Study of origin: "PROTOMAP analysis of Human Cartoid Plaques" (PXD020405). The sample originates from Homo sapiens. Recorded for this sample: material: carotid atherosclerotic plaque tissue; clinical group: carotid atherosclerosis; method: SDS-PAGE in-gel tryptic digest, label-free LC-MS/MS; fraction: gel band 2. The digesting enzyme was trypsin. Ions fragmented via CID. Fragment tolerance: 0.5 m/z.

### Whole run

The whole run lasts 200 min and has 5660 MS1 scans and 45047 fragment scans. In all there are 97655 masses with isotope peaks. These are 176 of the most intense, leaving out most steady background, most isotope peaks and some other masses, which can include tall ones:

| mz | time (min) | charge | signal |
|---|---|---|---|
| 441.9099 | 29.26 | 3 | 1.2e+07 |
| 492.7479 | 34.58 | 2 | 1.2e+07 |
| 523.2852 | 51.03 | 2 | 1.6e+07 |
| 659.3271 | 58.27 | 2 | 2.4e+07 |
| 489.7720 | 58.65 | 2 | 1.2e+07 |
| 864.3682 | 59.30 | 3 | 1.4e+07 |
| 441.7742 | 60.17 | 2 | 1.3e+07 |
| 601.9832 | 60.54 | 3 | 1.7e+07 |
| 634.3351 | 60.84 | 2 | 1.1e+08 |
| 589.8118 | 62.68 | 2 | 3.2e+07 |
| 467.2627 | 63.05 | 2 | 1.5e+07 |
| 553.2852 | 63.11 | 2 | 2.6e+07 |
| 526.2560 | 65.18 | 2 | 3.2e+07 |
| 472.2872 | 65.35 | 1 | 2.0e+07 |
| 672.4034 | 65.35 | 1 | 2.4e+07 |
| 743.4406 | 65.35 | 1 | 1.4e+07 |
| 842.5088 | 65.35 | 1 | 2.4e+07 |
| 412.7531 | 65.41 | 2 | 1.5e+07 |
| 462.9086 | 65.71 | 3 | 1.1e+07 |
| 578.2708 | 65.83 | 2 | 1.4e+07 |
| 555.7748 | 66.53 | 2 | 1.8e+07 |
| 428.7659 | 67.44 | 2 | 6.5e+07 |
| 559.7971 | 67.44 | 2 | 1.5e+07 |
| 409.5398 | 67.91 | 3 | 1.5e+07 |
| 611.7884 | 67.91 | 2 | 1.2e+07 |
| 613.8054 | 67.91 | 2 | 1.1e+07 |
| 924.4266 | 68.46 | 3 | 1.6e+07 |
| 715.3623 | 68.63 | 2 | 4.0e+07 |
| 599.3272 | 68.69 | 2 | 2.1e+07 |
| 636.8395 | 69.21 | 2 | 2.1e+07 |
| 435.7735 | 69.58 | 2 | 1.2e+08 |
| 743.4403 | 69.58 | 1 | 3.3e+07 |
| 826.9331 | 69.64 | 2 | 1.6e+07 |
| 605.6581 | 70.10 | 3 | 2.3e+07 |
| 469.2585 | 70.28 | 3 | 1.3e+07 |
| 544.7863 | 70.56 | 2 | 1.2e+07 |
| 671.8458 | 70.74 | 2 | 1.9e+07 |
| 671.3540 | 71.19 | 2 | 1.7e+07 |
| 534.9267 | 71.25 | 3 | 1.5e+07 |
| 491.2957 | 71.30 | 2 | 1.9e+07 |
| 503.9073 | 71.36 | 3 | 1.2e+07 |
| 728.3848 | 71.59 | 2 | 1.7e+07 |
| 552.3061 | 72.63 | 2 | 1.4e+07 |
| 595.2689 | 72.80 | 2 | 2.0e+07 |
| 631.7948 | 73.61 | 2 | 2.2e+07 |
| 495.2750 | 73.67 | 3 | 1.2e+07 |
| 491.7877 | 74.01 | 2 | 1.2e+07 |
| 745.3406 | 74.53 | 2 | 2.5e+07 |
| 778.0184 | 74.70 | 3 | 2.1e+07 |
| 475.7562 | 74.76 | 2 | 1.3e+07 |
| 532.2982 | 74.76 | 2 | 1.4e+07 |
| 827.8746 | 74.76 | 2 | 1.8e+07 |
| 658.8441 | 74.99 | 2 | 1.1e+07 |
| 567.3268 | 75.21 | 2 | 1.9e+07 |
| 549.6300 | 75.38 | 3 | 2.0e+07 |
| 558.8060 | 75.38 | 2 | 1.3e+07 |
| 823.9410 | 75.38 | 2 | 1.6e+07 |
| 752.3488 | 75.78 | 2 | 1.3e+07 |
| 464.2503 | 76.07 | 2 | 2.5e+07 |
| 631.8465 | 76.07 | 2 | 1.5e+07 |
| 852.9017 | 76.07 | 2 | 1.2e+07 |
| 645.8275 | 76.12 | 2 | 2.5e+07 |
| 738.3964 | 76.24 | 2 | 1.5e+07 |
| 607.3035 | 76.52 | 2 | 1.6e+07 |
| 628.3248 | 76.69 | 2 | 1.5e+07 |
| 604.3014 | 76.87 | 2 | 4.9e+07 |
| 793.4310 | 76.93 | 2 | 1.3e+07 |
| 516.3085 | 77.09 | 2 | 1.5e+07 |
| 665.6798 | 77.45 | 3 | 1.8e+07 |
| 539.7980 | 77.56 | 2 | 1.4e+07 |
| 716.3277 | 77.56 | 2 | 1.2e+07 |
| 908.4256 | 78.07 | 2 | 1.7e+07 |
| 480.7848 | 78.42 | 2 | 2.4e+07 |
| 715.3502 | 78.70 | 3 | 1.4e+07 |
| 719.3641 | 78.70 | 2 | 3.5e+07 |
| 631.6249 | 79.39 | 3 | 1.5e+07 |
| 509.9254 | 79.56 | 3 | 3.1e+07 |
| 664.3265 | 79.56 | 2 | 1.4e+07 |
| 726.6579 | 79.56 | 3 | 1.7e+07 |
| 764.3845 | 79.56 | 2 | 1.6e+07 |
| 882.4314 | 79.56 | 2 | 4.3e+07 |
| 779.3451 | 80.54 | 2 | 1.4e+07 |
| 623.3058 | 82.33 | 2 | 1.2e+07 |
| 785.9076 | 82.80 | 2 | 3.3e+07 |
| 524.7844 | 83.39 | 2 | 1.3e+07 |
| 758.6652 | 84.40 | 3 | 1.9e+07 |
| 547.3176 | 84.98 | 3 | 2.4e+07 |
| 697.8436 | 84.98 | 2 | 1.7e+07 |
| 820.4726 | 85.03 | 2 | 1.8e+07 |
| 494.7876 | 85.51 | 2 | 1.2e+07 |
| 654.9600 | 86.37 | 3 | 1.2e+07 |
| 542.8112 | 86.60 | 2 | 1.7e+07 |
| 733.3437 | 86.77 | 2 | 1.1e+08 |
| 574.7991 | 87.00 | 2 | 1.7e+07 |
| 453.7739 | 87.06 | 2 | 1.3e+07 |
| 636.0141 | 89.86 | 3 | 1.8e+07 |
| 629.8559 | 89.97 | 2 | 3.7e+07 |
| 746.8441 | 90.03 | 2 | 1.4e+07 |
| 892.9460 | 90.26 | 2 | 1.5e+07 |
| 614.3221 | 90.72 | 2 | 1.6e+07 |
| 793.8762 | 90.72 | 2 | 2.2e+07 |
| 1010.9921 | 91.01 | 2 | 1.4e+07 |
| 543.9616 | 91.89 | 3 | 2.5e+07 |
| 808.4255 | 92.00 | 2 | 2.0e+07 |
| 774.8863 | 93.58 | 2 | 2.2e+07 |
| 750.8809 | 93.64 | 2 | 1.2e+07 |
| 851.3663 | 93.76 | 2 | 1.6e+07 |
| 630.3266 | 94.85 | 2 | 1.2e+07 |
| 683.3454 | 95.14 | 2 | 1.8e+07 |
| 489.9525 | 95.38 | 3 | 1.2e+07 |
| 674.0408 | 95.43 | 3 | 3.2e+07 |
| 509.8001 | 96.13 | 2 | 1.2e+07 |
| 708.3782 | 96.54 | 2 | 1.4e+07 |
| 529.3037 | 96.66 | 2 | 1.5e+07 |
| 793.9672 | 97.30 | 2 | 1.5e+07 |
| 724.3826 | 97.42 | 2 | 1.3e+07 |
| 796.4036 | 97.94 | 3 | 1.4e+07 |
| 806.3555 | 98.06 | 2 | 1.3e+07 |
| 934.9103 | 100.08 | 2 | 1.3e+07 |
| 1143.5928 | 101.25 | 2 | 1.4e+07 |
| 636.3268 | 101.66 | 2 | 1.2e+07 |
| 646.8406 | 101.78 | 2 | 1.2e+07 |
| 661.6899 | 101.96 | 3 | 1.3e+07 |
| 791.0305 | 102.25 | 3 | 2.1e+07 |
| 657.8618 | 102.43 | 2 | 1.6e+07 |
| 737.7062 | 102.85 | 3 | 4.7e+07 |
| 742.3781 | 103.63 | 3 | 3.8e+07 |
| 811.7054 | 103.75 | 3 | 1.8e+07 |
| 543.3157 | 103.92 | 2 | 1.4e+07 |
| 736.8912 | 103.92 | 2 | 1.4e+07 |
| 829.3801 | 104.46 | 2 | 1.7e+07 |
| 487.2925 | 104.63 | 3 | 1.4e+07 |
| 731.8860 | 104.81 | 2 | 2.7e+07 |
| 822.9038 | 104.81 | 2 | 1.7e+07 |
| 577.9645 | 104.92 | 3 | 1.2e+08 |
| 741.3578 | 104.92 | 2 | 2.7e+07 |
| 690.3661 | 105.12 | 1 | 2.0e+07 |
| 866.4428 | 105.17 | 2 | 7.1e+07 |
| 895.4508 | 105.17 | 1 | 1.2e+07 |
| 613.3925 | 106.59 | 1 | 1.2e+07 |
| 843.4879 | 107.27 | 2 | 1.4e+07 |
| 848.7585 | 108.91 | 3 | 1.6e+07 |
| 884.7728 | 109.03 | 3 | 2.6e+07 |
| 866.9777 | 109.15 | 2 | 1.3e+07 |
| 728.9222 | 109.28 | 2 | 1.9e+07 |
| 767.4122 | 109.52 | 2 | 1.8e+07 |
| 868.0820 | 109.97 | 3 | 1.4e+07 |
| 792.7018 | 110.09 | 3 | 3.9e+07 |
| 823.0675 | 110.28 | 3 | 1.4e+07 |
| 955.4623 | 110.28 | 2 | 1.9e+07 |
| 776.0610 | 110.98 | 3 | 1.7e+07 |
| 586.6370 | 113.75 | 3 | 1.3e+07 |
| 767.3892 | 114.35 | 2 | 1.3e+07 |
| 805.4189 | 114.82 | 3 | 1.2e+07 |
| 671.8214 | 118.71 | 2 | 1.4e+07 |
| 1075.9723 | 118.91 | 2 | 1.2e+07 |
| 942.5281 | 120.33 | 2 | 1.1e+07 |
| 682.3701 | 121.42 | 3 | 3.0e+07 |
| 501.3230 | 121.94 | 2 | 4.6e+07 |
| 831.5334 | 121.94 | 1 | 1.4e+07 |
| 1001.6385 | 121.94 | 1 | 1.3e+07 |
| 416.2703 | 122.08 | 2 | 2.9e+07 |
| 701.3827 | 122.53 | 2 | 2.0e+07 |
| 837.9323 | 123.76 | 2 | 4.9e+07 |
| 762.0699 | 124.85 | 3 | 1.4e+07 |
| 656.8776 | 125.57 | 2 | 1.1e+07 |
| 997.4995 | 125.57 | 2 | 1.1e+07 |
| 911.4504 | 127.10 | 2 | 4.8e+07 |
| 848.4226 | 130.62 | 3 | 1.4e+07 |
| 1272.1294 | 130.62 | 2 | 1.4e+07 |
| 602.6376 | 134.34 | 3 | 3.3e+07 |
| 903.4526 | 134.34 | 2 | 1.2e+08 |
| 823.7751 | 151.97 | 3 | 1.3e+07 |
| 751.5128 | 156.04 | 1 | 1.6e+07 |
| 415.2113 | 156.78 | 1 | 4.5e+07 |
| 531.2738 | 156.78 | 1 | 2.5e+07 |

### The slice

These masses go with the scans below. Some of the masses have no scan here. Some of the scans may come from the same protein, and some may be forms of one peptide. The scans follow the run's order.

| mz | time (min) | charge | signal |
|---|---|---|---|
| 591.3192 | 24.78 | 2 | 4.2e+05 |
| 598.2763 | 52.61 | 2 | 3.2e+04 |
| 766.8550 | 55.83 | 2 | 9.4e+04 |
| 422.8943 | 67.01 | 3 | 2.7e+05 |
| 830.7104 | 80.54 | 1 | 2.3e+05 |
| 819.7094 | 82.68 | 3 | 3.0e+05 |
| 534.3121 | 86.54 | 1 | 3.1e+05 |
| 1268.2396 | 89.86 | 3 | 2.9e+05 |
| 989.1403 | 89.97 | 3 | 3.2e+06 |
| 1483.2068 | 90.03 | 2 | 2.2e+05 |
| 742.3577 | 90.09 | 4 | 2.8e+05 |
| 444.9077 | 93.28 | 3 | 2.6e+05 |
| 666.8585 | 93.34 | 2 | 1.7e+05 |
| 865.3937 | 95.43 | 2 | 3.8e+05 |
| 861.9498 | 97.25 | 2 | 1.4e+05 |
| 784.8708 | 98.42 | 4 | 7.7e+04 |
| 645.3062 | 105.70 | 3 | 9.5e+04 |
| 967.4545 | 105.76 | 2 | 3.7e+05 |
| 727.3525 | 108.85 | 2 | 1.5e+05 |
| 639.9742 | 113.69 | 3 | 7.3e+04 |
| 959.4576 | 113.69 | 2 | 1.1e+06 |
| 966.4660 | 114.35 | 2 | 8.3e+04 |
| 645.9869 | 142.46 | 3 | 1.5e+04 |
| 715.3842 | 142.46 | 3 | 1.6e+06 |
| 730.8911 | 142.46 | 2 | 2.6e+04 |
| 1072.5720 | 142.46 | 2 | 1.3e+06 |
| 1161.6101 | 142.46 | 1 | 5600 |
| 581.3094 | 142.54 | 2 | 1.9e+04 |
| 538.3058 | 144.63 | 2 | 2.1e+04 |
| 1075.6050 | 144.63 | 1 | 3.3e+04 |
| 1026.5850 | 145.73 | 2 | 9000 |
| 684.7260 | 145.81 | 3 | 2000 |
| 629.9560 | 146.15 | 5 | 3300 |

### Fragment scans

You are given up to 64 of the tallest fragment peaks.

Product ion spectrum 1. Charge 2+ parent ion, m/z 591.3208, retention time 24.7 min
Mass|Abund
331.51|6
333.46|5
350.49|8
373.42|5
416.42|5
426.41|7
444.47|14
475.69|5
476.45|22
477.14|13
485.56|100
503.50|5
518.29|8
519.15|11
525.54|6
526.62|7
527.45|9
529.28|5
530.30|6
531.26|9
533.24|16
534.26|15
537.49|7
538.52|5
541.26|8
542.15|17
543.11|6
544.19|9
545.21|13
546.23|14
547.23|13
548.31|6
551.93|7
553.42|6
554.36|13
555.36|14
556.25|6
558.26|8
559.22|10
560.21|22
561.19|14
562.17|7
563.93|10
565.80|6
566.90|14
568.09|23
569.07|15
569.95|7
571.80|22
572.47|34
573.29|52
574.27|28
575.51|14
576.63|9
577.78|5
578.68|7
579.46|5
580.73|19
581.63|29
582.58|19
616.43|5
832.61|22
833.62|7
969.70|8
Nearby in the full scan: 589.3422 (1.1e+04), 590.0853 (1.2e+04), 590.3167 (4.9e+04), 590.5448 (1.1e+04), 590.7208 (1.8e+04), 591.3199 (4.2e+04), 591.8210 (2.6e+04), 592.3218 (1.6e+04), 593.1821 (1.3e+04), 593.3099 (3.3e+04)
Proposed sequence: VIHSELQGGNK
Confidence: confident
Source protein: CD109 antigen (CD109, Q6YHK3)
Fragment assignments:
y9^2+: 485.56
y6: 616.43
y8: 832.61
y8 13C: 833.62

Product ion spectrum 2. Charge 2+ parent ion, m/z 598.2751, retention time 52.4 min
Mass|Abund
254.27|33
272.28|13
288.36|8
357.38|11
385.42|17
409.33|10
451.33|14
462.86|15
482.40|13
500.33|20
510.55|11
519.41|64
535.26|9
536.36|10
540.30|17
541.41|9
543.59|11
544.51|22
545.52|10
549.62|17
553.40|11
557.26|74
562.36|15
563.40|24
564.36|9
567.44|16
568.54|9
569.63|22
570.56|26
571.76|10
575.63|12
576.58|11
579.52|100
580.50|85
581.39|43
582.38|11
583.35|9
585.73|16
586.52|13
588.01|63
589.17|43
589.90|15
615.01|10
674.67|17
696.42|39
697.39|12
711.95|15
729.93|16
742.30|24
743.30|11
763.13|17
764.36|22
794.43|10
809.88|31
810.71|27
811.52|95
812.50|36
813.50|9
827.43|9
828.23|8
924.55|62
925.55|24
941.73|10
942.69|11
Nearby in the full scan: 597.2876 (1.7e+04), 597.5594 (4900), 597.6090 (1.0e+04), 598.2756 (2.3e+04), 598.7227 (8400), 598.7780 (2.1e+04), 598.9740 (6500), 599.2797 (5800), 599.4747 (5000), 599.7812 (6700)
Proposed sequence: GTILDC(+57.02)NTC(+71.04)K
Confidence: likely
Source protein: Integrin alpha-1 (ITGA1, P56199), if the peptide is right
Fragment assignments:
b3-18: 254.27
b3: 272.28
a4: 357.38
b4: 385.42
y7^2+: 462.86
b5-18: 482.40
b5: 500.33
y8^2+: 519.41
y4: 536.36
y5: 696.42
y5 13C: 697.39
y6-17: 794.43
y6: 811.52
y6 13C: 812.50
y7: 924.55
y7 13C: 925.55

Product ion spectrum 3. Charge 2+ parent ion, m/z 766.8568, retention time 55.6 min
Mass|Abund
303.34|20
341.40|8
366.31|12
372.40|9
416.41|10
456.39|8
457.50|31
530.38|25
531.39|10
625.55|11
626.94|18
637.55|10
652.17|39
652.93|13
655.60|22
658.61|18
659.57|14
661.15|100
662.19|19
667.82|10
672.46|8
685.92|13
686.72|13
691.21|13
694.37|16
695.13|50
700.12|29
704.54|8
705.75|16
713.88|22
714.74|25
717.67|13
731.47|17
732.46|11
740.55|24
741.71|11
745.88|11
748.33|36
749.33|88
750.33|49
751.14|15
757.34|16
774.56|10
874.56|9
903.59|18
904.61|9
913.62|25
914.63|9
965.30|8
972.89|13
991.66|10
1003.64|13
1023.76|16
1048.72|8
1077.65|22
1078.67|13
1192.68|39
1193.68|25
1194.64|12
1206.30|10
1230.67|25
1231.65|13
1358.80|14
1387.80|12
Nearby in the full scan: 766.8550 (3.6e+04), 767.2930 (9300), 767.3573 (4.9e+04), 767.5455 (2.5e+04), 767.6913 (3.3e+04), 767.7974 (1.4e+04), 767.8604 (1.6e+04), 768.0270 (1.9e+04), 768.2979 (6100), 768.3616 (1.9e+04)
Proposed sequence: VIQDC(+71.04)EDENIQR
Confidence: probable
Source protein: Integrin alpha-1 (ITGA1, P56199)
Fragment assignments:
y2: 303.34
b3: 341.40
y3: 416.41
b4: 456.39
y4: 530.38
y4 13C: 531.39
y10^2+: 661.15
y11^2+: 717.67
a6: 731.47
y6: 774.56
b7: 874.56
y7: 903.59
y7 13C: 904.61
b8: 1003.64
y8: 1077.65
y8 13C: 1078.67
y9: 1192.68
y9 13C: 1193.68
b10: 1230.67
b10 13C: 1231.65
b11: 1358.80

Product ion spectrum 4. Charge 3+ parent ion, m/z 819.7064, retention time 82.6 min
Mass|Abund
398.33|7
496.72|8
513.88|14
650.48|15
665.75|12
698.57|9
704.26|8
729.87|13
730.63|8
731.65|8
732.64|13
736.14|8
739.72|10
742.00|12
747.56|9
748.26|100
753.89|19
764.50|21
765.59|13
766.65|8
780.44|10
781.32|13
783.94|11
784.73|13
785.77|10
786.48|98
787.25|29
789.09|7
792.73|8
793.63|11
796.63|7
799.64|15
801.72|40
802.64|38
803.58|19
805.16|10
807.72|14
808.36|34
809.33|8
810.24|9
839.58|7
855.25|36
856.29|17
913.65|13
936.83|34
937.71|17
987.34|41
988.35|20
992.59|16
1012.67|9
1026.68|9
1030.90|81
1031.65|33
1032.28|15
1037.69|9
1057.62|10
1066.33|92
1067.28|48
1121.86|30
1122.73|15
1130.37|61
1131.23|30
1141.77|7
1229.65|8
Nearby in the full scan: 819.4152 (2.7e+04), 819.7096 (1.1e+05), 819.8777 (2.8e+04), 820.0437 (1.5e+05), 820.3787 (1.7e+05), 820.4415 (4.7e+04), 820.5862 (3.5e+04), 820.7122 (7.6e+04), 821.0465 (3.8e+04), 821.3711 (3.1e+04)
Proposed sequence: TPQASTYSYETSDLC(+57.02)YTAE(+14.02)KK
Confidence: possible
Could also be: TPQASTYSYETSDLC(+57.02)YTAEK(+14.02)K [unlikely]
Source protein: Microtubule-associated protein 1B (MAP1B, P46821), if the peptide is right
Fragment assignments, assuming the first:
b4: 398.33
y8^2+: 513.88
y11^2+: 665.75
y12^2+: 729.87
y19^3+: 753.89
y14^2+: 855.25
y7: 913.65
y15^2+: 936.83
y16^2+: 987.34
y8: 1026.68
y17^2+: 1030.90
y18^2+: 1066.33
y19^2+: 1130.37
y9: 1141.77
b11: 1229.65

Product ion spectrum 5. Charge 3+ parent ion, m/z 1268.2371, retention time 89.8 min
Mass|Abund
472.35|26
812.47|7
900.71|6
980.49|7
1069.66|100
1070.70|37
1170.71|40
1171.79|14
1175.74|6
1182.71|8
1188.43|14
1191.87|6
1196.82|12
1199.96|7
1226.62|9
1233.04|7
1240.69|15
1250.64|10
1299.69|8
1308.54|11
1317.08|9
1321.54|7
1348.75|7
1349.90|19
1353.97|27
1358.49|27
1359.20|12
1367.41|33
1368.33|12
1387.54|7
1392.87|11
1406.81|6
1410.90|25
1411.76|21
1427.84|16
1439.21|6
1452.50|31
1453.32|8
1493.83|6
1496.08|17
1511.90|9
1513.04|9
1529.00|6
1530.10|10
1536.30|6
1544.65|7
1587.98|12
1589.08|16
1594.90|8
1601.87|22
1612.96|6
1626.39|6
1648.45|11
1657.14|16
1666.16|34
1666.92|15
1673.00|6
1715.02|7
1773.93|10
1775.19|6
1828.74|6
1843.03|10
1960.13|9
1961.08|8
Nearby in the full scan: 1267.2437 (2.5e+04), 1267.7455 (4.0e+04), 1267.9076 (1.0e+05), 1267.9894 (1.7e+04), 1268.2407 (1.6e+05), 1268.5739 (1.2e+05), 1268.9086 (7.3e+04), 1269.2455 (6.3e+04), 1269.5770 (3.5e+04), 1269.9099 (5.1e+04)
Proposed sequence: EVTKGPAESPDEGITTTEGEGEC(+57.02)EQ(+0.98)TPEELEPVEK
Confidence: likely
Source protein: Microtubule-associated protein 1B (MAP1B, P46821), if the peptide is right
Fragment assignments:
y4: 472.35
b8: 812.47
y9: 1069.66
y9 13C: 1070.70
y10: 1170.71
y10 13C: 1171.79
b23^2+ or y21-18^2+: 1188.43
b12: 1240.69
y11: 1299.69
b25^2+: 1317.08
b26^2+: 1367.41
b14 or y12-18: 1410.90
y26^2+: 1452.50
b15-18: 1493.83
y27^2+: 1496.08
b15: 1511.90
b15 13C: 1513.04
b29-18^2+: 1536.30
b16-18: 1594.90
b30^2+: 1601.87
b16: 1612.96
b31^2+: 1666.16
b32^2+: 1715.02
b18: 1843.03

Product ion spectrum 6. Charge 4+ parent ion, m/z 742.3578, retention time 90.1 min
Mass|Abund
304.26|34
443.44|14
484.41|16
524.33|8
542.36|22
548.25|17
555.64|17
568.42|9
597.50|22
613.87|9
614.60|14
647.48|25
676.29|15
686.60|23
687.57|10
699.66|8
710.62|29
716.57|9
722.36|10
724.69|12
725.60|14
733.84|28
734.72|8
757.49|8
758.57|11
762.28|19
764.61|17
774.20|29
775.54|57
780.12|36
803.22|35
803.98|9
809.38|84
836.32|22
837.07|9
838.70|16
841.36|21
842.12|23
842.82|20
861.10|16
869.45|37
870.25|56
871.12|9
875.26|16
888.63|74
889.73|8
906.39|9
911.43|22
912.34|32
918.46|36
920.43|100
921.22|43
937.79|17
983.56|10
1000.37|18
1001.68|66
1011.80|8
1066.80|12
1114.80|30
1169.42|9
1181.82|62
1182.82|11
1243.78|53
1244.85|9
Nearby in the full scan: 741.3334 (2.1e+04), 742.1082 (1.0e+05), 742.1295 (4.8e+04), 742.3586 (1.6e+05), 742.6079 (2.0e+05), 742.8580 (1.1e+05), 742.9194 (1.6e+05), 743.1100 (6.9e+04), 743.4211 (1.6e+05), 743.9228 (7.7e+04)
Proposed sequence: TLEVVSPSQSVTGSAGHTPYYQ(+0.98)SPTDEK
Confidence: possible
Could also be: TLEVVSPSQSVTGSAGHTPYYQSPTDEK via the M+1 peak [unlikely]
Source protein: Microtubule-associated protein 1B (MAP1B, P46821), if the peptide is right
Fragment assignments, assuming the first:
b4: 443.44
b5-18: 524.33
b5: 542.36
y6: 676.29
b15^2+: 722.36
y12^2+: 733.84
y22^3+: 780.12
y23^3+: 809.38
y15^2+: 841.36
b18-18^2+ or y16-18^2+: 861.10
b18^2+ or y16^2+: 870.25
y25^3+: 875.26
b19^2+ or y26^3+: 918.46
y17^2+: 920.43
y22^2+: 1169.42

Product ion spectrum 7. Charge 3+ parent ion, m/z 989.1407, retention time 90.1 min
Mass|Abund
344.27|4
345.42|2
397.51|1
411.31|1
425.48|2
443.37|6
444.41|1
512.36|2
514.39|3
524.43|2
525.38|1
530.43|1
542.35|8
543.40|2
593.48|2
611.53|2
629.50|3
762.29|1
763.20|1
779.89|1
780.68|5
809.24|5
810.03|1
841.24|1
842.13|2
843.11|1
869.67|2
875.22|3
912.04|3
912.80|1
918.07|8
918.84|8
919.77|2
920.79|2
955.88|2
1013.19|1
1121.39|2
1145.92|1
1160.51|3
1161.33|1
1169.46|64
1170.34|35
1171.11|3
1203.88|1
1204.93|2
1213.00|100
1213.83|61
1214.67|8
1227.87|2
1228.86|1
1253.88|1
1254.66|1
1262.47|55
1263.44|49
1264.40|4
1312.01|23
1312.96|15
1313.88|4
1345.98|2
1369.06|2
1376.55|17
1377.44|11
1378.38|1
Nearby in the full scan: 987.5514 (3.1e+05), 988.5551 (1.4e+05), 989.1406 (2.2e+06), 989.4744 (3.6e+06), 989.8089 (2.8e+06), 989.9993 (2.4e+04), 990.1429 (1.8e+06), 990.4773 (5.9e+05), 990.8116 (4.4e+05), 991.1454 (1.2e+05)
Proposed sequence: TLEVVSPSQSVTGSAGHTPYYQSPTDEK
Confidence: confident
Source protein: Microtubule-associated protein 1B (MAP1B, P46821)
Fragment assignments:
b3: 344.27
b4: 443.37
b4 13C: 444.41
a5: 514.39
b5-18: 524.43
b5: 542.35
b5 13C: 543.40
b6: 629.50
y24^3+: 842.13
y26^3+: 918.07
y22^2+: 1169.46
y23^2+: 1213.00
y24^2+: 1262.47
y25^2+: 1312.01
y26^2+: 1376.55

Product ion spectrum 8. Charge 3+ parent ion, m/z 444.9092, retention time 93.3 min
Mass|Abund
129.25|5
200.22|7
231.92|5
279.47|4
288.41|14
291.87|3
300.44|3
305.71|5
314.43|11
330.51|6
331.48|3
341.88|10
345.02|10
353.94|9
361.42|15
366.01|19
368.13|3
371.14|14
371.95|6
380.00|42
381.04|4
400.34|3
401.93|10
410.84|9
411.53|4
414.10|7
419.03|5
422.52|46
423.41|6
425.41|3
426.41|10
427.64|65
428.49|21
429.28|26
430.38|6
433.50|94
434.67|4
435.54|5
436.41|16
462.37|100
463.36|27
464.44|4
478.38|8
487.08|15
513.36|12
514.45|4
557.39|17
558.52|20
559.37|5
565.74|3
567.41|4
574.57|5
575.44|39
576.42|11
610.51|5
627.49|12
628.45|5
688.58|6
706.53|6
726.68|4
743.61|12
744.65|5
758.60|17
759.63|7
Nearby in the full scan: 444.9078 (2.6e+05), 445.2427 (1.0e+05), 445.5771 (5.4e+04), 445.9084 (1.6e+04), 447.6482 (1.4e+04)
Proposed sequence: AKEALNMLTWR
Confidence: confident
Source protein: CD109 antigen (CD109, Q6YHK3)
Fragment assignments:
b2: 200.22
y4^2+: 288.41
b6^2+: 314.43
y5^2+: 353.94
y2: 361.42
b7^2+: 380.00
b4: 400.34
y6-18^2+: 401.93
y6^2+: 410.84
b8-18^2+: 427.64
b8^2+: 436.41
y3: 462.37
y3 13C: 463.36
b9^2+: 487.08
b5: 513.36
b5 13C: 514.45
y4-18: 557.39
y9-18^2+ or y4-17: 558.52
y9^2+: 567.41
y4: 575.44
y4 13C: 576.42
b6: 627.49
b6 13C: 628.45
y5: 706.53
b7: 758.60
b7 13C: 759.63

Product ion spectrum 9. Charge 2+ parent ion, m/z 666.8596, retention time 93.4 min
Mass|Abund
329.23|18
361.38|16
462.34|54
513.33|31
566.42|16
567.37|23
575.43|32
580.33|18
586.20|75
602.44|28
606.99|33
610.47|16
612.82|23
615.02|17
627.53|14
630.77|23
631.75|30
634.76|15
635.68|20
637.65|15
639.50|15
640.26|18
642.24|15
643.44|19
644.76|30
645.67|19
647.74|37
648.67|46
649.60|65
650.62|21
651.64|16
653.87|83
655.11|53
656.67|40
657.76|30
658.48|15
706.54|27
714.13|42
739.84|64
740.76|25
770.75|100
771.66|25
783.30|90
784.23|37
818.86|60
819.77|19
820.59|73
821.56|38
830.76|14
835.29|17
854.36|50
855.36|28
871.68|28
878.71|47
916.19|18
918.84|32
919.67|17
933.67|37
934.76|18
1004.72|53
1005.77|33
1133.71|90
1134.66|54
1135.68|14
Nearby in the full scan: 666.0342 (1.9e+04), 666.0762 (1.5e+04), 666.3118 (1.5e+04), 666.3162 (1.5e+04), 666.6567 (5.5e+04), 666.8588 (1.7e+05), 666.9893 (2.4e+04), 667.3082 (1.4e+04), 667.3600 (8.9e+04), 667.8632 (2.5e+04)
The same neutral mass as scan 8, at another charge and at about the same time. Shared peaks include that scan's b5, b6, y2, y3, y4, y5 and y9^2+.
Proposed sequence: AKEALNMLTWR
Confidence: confident
Source protein: CD109 antigen (CD109, Q6YHK3)
Fragment assignments:
b3: 329.23
y2: 361.38
y3: 462.34
b5: 513.33
y9^2+: 567.37
y4: 575.43
b6-17: 610.47
b6: 627.53
y10^2+: 631.75
y5: 706.54
y6: 820.59
y6 13C: 821.56
b8: 871.68
y7: 933.67
y7 13C: 934.76
y8: 1004.72
y8 13C: 1005.77
y9: 1133.71
y9 13C: 1134.66

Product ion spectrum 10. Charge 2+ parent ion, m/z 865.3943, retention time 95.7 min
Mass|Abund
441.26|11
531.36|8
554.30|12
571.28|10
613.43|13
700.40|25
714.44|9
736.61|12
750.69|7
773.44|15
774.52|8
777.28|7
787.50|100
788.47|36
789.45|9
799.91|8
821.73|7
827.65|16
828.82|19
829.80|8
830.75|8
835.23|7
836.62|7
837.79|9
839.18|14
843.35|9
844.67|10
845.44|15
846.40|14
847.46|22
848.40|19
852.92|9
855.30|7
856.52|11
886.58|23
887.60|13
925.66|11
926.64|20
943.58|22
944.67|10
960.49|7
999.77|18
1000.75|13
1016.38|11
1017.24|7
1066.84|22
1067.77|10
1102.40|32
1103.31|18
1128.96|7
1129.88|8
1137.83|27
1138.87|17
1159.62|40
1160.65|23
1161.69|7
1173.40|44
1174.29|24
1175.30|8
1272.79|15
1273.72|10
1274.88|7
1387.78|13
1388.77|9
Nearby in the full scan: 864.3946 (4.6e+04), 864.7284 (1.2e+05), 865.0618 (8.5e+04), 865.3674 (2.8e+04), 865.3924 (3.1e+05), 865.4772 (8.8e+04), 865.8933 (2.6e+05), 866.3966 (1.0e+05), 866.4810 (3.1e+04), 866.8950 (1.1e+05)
Proposed sequence: QDVDLC(+57.02)LVSSC(+71.04)EYK
Confidence: likely
Source protein: Microtubule-associated protein 1B (MAP1B, P46821), if the peptide is right
Fragment assignments:
b4-17: 441.26
b5-17: 554.30
b5: 571.28
y4: 613.43
y5: 700.40
b6-17: 714.44
y6: 787.50
y6 13C: 788.47
b7: 844.67
prec-18^2+: 856.52
y7: 886.58
y7 13C: 887.60
b8-18: 925.66
b8-17: 926.64
b8: 943.58
b8 13C: 944.67
y8: 999.77
y8 13C: 1000.75
y9: 1159.62
y9 13C: 1160.65
y10: 1272.79
y11: 1387.78
y11 13C: 1388.77

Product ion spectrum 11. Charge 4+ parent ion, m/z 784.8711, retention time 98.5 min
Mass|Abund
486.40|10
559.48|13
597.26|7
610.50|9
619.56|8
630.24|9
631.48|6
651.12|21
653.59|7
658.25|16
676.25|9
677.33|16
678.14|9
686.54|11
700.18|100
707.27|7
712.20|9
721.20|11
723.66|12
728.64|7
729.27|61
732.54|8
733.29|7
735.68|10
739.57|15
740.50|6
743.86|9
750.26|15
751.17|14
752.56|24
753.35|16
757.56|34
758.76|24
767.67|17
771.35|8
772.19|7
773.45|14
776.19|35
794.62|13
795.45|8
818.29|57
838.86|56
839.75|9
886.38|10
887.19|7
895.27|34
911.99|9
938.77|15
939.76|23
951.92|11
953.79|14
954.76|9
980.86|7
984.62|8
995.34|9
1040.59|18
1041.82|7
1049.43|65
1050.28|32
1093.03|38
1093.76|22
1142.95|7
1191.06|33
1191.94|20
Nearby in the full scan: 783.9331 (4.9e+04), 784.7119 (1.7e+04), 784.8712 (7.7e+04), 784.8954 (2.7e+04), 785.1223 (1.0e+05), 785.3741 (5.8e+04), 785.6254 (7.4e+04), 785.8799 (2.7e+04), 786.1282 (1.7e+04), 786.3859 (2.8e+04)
Proposed sequence: VSAEAEVAPVSPEVTQEVVEEHC(+57.02)ASPE(+14.02)DK
Confidence: unlikely
Could also be: VSAEAEVAPVSPEVTQEVVE(+14.02)EHC(+57.02)ASPEDK [unlikely]; VSAEAEVAPVSPEVTQEVVEE(+14.02)HC(+57.02)ASPEDK [unlikely]; VSAEAEVAPVSPEVTQEVVEEHC(+57.02)ASPED(+14.02)K [unlikely]
Source protein: Microtubule-associated protein 1B (MAP1B, P46821), if the peptide is right
Fragment assignments, assuming the first:
b7: 686.54
y12^2+: 707.27
b8: 757.56
y15^2+: 886.38
b18^2+: 911.99
b11: 1040.59
y18^2+: 1049.43

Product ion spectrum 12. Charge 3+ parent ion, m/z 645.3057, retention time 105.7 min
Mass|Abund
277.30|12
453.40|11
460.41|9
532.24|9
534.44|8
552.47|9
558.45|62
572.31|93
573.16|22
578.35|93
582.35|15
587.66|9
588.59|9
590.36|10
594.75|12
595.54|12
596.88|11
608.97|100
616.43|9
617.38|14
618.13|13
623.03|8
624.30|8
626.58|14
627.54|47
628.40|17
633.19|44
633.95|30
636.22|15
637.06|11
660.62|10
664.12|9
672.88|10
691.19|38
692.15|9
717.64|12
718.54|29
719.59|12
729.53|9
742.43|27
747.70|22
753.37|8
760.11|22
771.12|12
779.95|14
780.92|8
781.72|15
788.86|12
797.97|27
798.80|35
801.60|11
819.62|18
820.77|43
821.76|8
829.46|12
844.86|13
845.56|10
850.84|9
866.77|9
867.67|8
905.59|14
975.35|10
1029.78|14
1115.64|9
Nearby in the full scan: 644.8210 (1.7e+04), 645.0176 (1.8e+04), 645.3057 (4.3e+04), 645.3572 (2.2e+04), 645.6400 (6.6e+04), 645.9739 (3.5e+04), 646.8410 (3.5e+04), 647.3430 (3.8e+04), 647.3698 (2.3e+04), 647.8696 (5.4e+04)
Proposed sequence: FEVTLQTPLYC(+57.02)SM(+15.99)NSK
Confidence: confident
Source protein: CD109 antigen (CD109, Q6YHK3)
Fragment assignments:
b2: 277.30
y7^2+: 453.40
y9^2+: 558.45
y5: 582.35
b10^2+: 596.88
y10^2+: 608.97
y11^2+: 672.88
b6: 718.54
b6 13C: 719.59
y12^2+: 729.53
y6: 742.43
y13^2+: 779.95
b7-18: 801.60
b7: 819.62
y14-18^2+: 820.77
y14^2+: 829.46
y7: 905.59
b9: 1029.78
y9: 1115.64

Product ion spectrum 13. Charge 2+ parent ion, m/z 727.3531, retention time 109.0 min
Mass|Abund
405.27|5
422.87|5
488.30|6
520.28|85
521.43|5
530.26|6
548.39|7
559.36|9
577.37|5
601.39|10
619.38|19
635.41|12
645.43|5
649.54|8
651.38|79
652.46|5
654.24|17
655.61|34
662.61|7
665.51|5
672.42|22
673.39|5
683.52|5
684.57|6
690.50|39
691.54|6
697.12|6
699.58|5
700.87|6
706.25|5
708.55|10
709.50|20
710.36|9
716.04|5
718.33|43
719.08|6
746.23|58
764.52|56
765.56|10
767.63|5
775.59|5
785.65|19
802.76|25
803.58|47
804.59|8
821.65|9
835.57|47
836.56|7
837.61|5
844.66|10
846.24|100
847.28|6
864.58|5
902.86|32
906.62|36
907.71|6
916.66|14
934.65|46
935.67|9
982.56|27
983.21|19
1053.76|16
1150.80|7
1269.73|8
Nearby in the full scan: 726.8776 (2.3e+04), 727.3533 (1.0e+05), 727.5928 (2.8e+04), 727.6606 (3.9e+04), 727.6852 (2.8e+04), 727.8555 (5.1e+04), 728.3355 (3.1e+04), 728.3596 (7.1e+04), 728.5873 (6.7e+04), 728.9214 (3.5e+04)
Proposed sequence: ALSEFAALMN(+0.98)TER
Confidence: probable
Source protein: CD109 antigen (CD109, Q6YHK3)
Fragment assignments:
y3: 405.27
y4: 520.28
y4 13C: 521.43
b5: 548.39
b6-18: 601.39
b6: 619.38
y11^2+: 635.41
y5: 651.38
y5 13C: 652.46
b7-18: 672.42
b7-18 13C: 673.39
b7: 690.50
b7 13C: 691.54
prec-18^2+: 718.33
y6: 764.52
y6 13C: 765.56
a8: 775.59
b8-18: 785.65
b8: 803.58
b8 13C: 804.59
y7: 835.57
y7 13C: 836.56
y8: 906.62
y8 13C: 907.71
b9-18: 916.66
b9: 934.65
b9 13C: 935.67
y9: 1053.76
b11: 1150.80
y11: 1269.73

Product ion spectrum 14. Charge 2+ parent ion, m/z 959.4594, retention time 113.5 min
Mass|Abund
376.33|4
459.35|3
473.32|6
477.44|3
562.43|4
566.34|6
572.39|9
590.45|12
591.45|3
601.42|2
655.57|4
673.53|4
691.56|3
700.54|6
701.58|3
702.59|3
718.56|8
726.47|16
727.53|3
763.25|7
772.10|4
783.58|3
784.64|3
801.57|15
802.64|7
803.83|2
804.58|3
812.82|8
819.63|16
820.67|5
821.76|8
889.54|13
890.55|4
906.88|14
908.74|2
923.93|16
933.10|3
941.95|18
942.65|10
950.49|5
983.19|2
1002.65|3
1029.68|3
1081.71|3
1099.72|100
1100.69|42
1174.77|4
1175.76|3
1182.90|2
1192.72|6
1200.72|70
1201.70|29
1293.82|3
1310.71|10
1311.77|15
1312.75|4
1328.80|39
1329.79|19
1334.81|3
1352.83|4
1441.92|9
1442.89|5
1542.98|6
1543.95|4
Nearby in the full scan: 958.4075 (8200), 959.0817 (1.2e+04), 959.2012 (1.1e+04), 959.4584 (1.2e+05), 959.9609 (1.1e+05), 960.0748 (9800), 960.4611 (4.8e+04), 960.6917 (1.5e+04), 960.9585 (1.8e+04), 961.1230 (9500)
Compared with scan 12, this peptide measures about 15.99 Da lighter. Shared peaks include that scan's b6, b7 and b9. Moved by the same mass, divided by the ion's charge: scan 12's y5 to 566.34, y6 to 726.47, y7 to 889.54, y9 to 1099.72, y13^2+ to 772.10.
Proposed sequence: FEVTLQTPLYC(+57.02)SMNSK
Confidence: confident
Source protein: CD109 antigen (CD109, Q6YHK3)
Fragment assignments:
b3: 376.33
b4-18: 459.35
b4: 477.44
a5: 562.43
y5: 566.34
b5-18: 572.39
b5: 590.45
b5 13C: 591.45
b6-18: 700.54
b6: 718.56
y6: 726.47
y6 13C: 727.53
y13^2+: 772.10
b7-18: 801.57
y14-18^2+: 812.82
b7: 819.63
b7 13C: 820.67
y14^2+: 821.76
y7: 889.54
y7 13C: 890.55
y8: 1002.65
b9: 1029.68
y9-18: 1081.71
y9: 1099.72
y9 13C: 1100.69
b10-18: 1174.77
b10: 1192.72
y10: 1200.72
y10 13C: 1201.70
y11-18: 1310.71
y11-17: 1311.77
y11-17 13C: 1312.75
y11: 1328.80
y11 13C: 1329.79
b11-18: 1334.81
b11: 1352.83
y12: 1441.92
y12 13C: 1442.89

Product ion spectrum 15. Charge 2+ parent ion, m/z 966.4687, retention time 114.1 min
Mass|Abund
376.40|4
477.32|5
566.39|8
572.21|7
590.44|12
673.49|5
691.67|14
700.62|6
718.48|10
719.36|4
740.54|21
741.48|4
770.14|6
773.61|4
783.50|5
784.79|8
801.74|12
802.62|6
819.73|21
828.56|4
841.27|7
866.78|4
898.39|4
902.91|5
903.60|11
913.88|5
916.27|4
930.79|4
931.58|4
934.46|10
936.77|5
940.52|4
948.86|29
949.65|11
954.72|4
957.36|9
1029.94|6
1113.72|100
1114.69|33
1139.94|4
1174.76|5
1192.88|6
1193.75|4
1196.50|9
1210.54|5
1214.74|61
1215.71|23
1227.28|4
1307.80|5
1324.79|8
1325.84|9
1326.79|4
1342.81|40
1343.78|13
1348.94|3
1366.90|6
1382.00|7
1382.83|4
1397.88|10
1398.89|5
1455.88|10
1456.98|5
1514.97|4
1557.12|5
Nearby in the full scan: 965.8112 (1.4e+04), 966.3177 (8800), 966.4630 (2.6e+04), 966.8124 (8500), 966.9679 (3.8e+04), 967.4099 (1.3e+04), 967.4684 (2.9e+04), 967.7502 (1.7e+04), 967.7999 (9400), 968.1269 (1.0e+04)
Against scan 14, this peptide measures about 14.02 Da heavier. Shared peaks include that scan's b3, b4, b5, b6, b10 and y5. Shifted by that mass: that scan's b11 to 1366.90, y6 to 740.54, y7 to 903.60, y9 to 1113.72, y10 to 1214.74.
Proposed sequence: FEVTLQTPLYC(+71.04)SMNSK
Confidence: probable
Source protein: CD109 antigen (CD109, Q6YHK3)
Fragment assignments:
b3: 376.40
b4: 477.32
y5: 566.39
b5: 590.44
b6-18: 700.62
b6: 718.48
b6 13C: 719.36
y6: 740.54
y6 13C: 741.48
b7-18: 801.74
b7 or y14-18^2+: 819.73
y14^2+: 828.56
y7: 903.60
y9: 1113.72
y9 13C: 1114.69
b10-18: 1174.76
b10: 1192.88
b10 13C: 1193.75
y10: 1214.74
y10 13C: 1215.71
y11-18: 1324.79
y11-17: 1325.84
y11-17 13C: 1326.79
y11: 1342.81
y11 13C: 1343.78
b11-18: 1348.94
b11: 1366.90
y12: 1455.88
y12 13C: 1456.98

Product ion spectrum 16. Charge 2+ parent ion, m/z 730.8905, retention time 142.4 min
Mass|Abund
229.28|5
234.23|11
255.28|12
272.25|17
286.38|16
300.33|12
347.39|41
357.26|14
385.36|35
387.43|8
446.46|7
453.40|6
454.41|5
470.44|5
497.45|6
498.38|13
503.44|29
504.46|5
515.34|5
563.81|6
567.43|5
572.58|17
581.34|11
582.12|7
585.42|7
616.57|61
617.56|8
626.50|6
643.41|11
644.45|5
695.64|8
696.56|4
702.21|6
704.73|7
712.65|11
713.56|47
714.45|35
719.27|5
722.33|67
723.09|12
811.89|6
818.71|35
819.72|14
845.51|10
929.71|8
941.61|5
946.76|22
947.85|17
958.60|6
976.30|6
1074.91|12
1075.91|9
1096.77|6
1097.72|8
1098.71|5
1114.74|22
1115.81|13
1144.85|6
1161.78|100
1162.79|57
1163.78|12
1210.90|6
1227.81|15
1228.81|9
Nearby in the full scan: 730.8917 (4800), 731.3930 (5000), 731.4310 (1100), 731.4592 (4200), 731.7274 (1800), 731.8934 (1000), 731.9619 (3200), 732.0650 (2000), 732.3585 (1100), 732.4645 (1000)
Proposed sequence: WLSQQSDLGVISK
Confidence: confident
Source protein: CD109 antigen (CD109, Q6YHK3)
Fragment assignments:
y2: 234.23
a2: 272.25
b2: 300.33
y3: 347.39
b3: 387.43
y4: 446.46
b4-18: 497.45
b4-17: 498.38
y5: 503.44
y5 13C: 504.46
b4: 515.34
y11-18^2+: 572.58
y6: 616.57
y6 13C: 617.56
b5-17: 626.50
b5: 643.41
b5 13C: 644.45
b6-17 or y7-18: 713.56
prec-18^2+: 722.33
y8: 818.71
y8 13C: 819.72
b7: 845.51
y9-17: 929.71
b8-17: 941.61
y9: 946.76
y9 13C: 947.85
b8: 958.60
y10: 1074.91
y10 13C: 1075.91
b10-18: 1096.77
b10-17: 1097.72
b10-17 13C: 1098.71
b10: 1114.74
b10 13C: 1115.81
y11: 1161.78
y11 13C: 1162.79
b11-17: 1210.90
b11: 1227.81
b11 13C: 1228.81

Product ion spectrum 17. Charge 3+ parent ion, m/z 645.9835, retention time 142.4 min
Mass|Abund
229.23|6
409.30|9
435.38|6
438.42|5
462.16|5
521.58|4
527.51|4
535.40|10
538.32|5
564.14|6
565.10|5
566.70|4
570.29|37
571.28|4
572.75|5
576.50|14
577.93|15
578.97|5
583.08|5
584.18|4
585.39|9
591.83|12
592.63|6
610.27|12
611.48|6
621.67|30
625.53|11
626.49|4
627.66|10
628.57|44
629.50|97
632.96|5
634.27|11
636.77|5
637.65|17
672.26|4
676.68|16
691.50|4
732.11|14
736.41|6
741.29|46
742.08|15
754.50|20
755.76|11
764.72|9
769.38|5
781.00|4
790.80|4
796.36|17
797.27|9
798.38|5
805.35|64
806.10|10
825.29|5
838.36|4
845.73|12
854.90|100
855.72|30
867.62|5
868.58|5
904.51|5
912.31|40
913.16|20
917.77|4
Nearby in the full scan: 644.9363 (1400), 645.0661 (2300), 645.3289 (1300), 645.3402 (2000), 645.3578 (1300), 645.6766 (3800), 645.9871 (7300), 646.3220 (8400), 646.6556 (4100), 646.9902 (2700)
Proposed sequence: IDVQESIHFLESEFSR
Confidence: confident
Source protein: CD109 antigen (CD109, Q6YHK3)
Fragment assignments:
b2: 229.23
y3: 409.30
b9^2+: 535.40
y4: 538.32
y14^3+: 570.29
y9^2+: 576.50
b5: 585.39
b10^2+: 591.83
y5: 625.53
y5 13C: 626.49
y10^2+: 632.96
b6: 672.26
y11^2+: 676.68
y6-18: 736.41
y12^2+: 741.29
y6: 754.50
b13^2+: 764.72
y13^2+: 805.35
y14^2+: 854.90
y15^2+: 912.31

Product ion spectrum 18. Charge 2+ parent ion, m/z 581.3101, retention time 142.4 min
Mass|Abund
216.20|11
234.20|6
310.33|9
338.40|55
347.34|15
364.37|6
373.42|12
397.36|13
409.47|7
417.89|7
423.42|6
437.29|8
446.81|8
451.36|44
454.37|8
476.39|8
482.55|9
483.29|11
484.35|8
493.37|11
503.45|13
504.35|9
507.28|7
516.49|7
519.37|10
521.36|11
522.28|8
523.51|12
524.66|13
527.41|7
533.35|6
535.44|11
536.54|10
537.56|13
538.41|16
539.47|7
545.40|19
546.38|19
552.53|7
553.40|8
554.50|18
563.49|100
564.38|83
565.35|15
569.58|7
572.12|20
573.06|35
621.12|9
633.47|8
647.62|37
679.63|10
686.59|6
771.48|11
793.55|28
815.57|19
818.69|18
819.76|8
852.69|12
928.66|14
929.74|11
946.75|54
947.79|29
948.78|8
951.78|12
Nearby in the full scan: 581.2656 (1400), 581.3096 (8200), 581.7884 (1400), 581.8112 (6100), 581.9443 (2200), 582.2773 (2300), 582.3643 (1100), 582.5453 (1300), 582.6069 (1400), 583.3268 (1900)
Compared with scan 16, this peptide measures about 299.16 Da lighter. Shared peaks include scan 16's y2, y3, y5, y8 and y9. Moved by the same mass: that scan's b4 to 216.20 (b2 here), b10 to 815.57 (b8 here), b11 to 928.66 (b9 here).
Proposed sequence: SQQSDLGVISK
Confidence: confident
Source protein: CD109 antigen (CD109, Q6YHK3)
Fragment assignments:
b2: 216.20
y2: 234.20
y3: 347.34
y5: 503.45
b8: 815.57
y8: 818.69
y8 13C: 819.76
b9: 928.66
y9: 946.75
y9 13C: 947.79

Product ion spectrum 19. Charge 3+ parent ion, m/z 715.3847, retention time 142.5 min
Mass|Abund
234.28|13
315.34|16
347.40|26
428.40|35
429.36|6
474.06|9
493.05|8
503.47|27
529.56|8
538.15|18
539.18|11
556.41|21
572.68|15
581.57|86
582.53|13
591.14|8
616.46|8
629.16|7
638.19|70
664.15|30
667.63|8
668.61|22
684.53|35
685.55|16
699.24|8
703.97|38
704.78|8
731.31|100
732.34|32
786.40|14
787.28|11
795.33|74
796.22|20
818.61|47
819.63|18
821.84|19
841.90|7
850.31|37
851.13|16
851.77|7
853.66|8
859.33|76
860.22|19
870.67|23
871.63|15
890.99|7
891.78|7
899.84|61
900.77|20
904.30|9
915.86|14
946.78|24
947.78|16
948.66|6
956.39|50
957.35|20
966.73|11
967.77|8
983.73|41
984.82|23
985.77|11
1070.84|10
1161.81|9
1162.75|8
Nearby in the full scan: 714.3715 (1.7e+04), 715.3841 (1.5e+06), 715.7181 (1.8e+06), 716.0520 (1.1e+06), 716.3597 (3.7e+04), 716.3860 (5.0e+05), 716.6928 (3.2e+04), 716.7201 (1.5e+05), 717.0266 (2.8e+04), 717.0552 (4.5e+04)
Against scan 16, this peptide measures about 683.37 Da heavier. The two peak together, so the shorter may have broken off the longer in the ion source. Shared peaks include that scan's y2, y3, y5, y6, y8, y9 and y11. Shifted by that mass: scan 16's b2 to 983.73 (b8 here), b3 to 1070.84 (b9 here).
Proposed sequence: SNLIQQWLSQQSDLGVISK
Confidence: confident
Source protein: CD109 antigen (CD109, Q6YHK3)
Fragment assignments:
y2: 234.28
b3: 315.34
y3: 347.40
b4: 428.40
b4 13C: 429.36
y9^2+: 474.06
y5: 503.47
y10^2+: 538.15
b5: 556.41
y11^2+: 581.57
b10-18^2+: 591.14
y6: 616.46
y12-18^2+: 629.16
y12^2+: 638.19
b11^2+: 664.15
b6: 684.53
b6 13C: 685.55
y13^2+: 731.31
y14^2+: 795.33
y8: 818.61
y8 13C: 819.63
b14^2+: 821.84
b15^2+: 850.31
b7-17: 853.66
y15^2+: 859.33
b7: 870.67
b7 13C: 871.63
b16^2+: 899.84
y16^2+: 915.86
y9: 946.78
y9 13C: 947.78
b17^2+: 956.39
b8-17: 966.73
b8-17 13C: 967.77
b8: 983.73
b8 13C: 984.82
b9: 1070.84
y11: 1161.81
y11 13C: 1162.75

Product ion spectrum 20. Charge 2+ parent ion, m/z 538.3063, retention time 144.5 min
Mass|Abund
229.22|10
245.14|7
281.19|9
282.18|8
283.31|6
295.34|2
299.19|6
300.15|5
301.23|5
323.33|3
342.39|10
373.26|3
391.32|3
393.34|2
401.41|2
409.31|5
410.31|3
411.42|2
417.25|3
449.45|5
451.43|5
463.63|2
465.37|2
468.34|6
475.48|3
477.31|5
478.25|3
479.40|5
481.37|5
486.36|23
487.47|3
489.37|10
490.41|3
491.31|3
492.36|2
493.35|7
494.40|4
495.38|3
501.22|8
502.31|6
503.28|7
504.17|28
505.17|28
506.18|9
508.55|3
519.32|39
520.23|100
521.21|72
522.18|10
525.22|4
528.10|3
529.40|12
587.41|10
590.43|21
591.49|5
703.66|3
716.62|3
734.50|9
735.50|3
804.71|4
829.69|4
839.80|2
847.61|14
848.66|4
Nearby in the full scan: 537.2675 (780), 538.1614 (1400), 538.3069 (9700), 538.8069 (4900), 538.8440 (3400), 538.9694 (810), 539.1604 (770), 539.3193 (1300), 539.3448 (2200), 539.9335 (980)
Proposed sequence: GDVTLTFLPL
Confidence: confident
Source protein: CD109 antigen (CD109, Q6YHK3)
Fragment assignments:
y2: 229.22
y3: 342.39
b4: 373.26
b5-18: 468.34
b5: 486.36
b5 13C: 487.47
y4: 489.37
y4 13C: 490.41
prec-18^2+: 529.40
b6: 587.41
y5: 590.43
y5 13C: 591.49
b7: 734.50
b7 13C: 735.50
b8: 847.61
b8 13C: 848.66

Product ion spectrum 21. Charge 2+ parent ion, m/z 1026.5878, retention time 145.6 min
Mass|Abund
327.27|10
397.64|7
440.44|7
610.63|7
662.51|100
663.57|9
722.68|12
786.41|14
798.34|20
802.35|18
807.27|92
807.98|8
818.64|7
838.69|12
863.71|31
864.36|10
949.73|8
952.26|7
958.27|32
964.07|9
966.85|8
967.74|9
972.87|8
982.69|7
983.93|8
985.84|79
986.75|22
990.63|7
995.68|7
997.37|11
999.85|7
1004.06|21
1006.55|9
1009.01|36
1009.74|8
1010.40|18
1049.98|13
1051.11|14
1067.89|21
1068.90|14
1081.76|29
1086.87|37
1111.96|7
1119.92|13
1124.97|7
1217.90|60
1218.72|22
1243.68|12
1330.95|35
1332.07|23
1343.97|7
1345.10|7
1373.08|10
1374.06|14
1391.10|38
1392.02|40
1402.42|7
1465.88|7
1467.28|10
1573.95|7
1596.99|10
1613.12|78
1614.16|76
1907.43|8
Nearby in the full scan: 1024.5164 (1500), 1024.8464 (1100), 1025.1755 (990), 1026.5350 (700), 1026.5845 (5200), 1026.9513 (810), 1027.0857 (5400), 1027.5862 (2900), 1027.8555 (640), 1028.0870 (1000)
Proposed sequence: VNIIPNALMTPLIPSSMIK
Confidence: probable
Source protein: Nuclear factor of activated T-cells 5 (NFAT5, O94916)
Fragment assignments:
b4: 440.44
y6: 662.51
y6 13C: 663.57
b7: 722.68
y15-18^2+: 798.34
y15^2+: 807.27
b8-17: 818.64
y16^2+: 863.71
b9-17: 949.73
b9: 966.85
y9-18: 967.74
y9: 985.84
y9 13C: 986.75
b10: 1067.89
b10 13C: 1068.90
y10: 1086.87
y11: 1217.90
y11 13C: 1218.72
y12: 1330.95
y12 13C: 1332.07
b13-18: 1373.08
b13-17: 1374.06
b13: 1391.10
b13 13C: 1392.02
y15: 1613.12
y15 13C: 1614.16

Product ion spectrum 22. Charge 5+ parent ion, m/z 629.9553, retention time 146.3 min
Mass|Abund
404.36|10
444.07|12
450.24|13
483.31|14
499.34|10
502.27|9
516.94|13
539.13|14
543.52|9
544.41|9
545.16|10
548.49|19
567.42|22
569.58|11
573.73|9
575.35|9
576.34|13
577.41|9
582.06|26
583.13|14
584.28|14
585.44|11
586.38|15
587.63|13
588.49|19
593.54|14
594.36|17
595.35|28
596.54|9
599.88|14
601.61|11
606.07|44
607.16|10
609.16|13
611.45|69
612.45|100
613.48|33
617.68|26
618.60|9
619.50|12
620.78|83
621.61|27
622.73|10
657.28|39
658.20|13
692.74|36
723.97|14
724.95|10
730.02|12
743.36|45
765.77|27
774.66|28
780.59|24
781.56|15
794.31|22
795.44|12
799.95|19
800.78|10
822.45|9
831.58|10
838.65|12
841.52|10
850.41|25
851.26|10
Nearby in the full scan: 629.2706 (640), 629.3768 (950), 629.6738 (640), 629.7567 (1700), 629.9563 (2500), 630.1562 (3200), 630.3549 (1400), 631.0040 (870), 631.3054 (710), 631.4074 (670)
Proposed sequence: VIHSELQGGNKSPVTLTAYIVTSLLGYRK via the M+1 peak
Confidence: possible
Source protein: CD109 antigen (CD109, Q6YHK3), if the peptide is right
Fragment assignments:
y12^2+: 692.74
b14^2+: 723.97
b15^2+: 774.66

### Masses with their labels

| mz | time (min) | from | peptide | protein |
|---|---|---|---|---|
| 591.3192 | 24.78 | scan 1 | VIHSELQGGNK | CD109 |
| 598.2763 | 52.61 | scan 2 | GTILDC(+57.02)NTC(+71.04)K (uncertain) | ITGA1, if the peptide is right |
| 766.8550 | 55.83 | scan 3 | VIQDC(+71.04)EDENIQR | ITGA1 |
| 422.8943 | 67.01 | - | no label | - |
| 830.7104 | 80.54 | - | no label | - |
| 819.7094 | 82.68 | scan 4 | TPQASTYSYETSDLC(+57.02)YTAE(+14.02)KK (uncertain) | MAP1B, if the peptide is right |
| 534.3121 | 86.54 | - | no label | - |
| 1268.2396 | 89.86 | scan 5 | EVTKGPAESPDEGITTTEGEGEC(+57.02)EQ(+0.98)TPEELEPVEK (uncertain) | MAP1B, if the peptide is right |
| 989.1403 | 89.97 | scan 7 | TLEVVSPSQSVTGSAGHTPYYQSPTDEK | MAP1B |
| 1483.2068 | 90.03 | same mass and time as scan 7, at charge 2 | TLEVVSPSQSVTGSAGHTPYYQSPTDEK | MAP1B |
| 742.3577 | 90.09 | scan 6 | TLEVVSPSQSVTGSAGHTPYYQ(+0.98)SPTDEK (uncertain) | MAP1B, if the peptide is right |
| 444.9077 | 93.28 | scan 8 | AKEALNMLTWR | CD109 |
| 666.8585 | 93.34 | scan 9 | AKEALNMLTWR | CD109 |
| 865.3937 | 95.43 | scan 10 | QDVDLC(+57.02)LVSSC(+71.04)EYK (uncertain) | MAP1B, if the peptide is right |
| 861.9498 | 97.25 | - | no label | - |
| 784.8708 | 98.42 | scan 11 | VSAEAEVAPVSPEVTQEVVEEHC(+57.02)ASPE(+14.02)DK (only a guess) | MAP1B, if the peptide is right |
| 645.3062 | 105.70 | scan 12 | FEVTLQTPLYC(+57.02)SM(+15.99)NSK | CD109 |
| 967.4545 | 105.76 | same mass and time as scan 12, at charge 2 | FEVTLQTPLYC(+57.02)SM(+15.99)NSK | CD109 |
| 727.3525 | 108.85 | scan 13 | ALSEFAALMN(+0.98)TER | CD109 |
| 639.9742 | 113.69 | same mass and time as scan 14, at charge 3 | FEVTLQTPLYC(+57.02)SMNSK | CD109 |
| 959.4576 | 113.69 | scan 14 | FEVTLQTPLYC(+57.02)SMNSK | CD109 |
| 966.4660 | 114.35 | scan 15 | FEVTLQTPLYC(+71.04)SMNSK | CD109 |
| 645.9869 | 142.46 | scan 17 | IDVQESIHFLESEFSR | CD109 |
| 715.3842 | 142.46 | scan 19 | SNLIQQWLSQQSDLGVISK | CD109 |
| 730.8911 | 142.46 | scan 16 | WLSQQSDLGVISK | CD109 |
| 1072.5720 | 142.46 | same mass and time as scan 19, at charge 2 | SNLIQQWLSQQSDLGVISK | CD109 |
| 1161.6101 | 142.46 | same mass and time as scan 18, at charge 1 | SQQSDLGVISK | CD109 |
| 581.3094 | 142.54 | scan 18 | SQQSDLGVISK | CD109 |
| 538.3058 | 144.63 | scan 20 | GDVTLTFLPL | CD109 |
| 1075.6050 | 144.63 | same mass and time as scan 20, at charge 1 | GDVTLTFLPL | CD109 |
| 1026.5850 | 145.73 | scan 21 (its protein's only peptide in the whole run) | VNIIPNALMTPLIPSSMIK | NFAT5 (rests on one peptide) |
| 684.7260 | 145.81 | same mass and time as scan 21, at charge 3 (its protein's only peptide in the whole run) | VNIIPNALMTPLIPSSMIK | NFAT5 (rests on one peptide) |
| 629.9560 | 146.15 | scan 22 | VIHSELQGGNKSPVTLTAYIVTSLLGYRK via the M+1 peak (only a guess) | CD109, if the peptide is right |

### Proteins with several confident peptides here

- Scans 1, 8, 9, 12, 13, 14, 15, 16, 17, 18, 19 and 20: 9 peptides of CD109 antigen (CD109, Q6YHK3). These scans cover residues 173-191, 229-244, 262-271, 1033-1043, 1066-1081, 1104-1114 and 1190-1202 of its 1445 residues. Scan 22 may belong here too.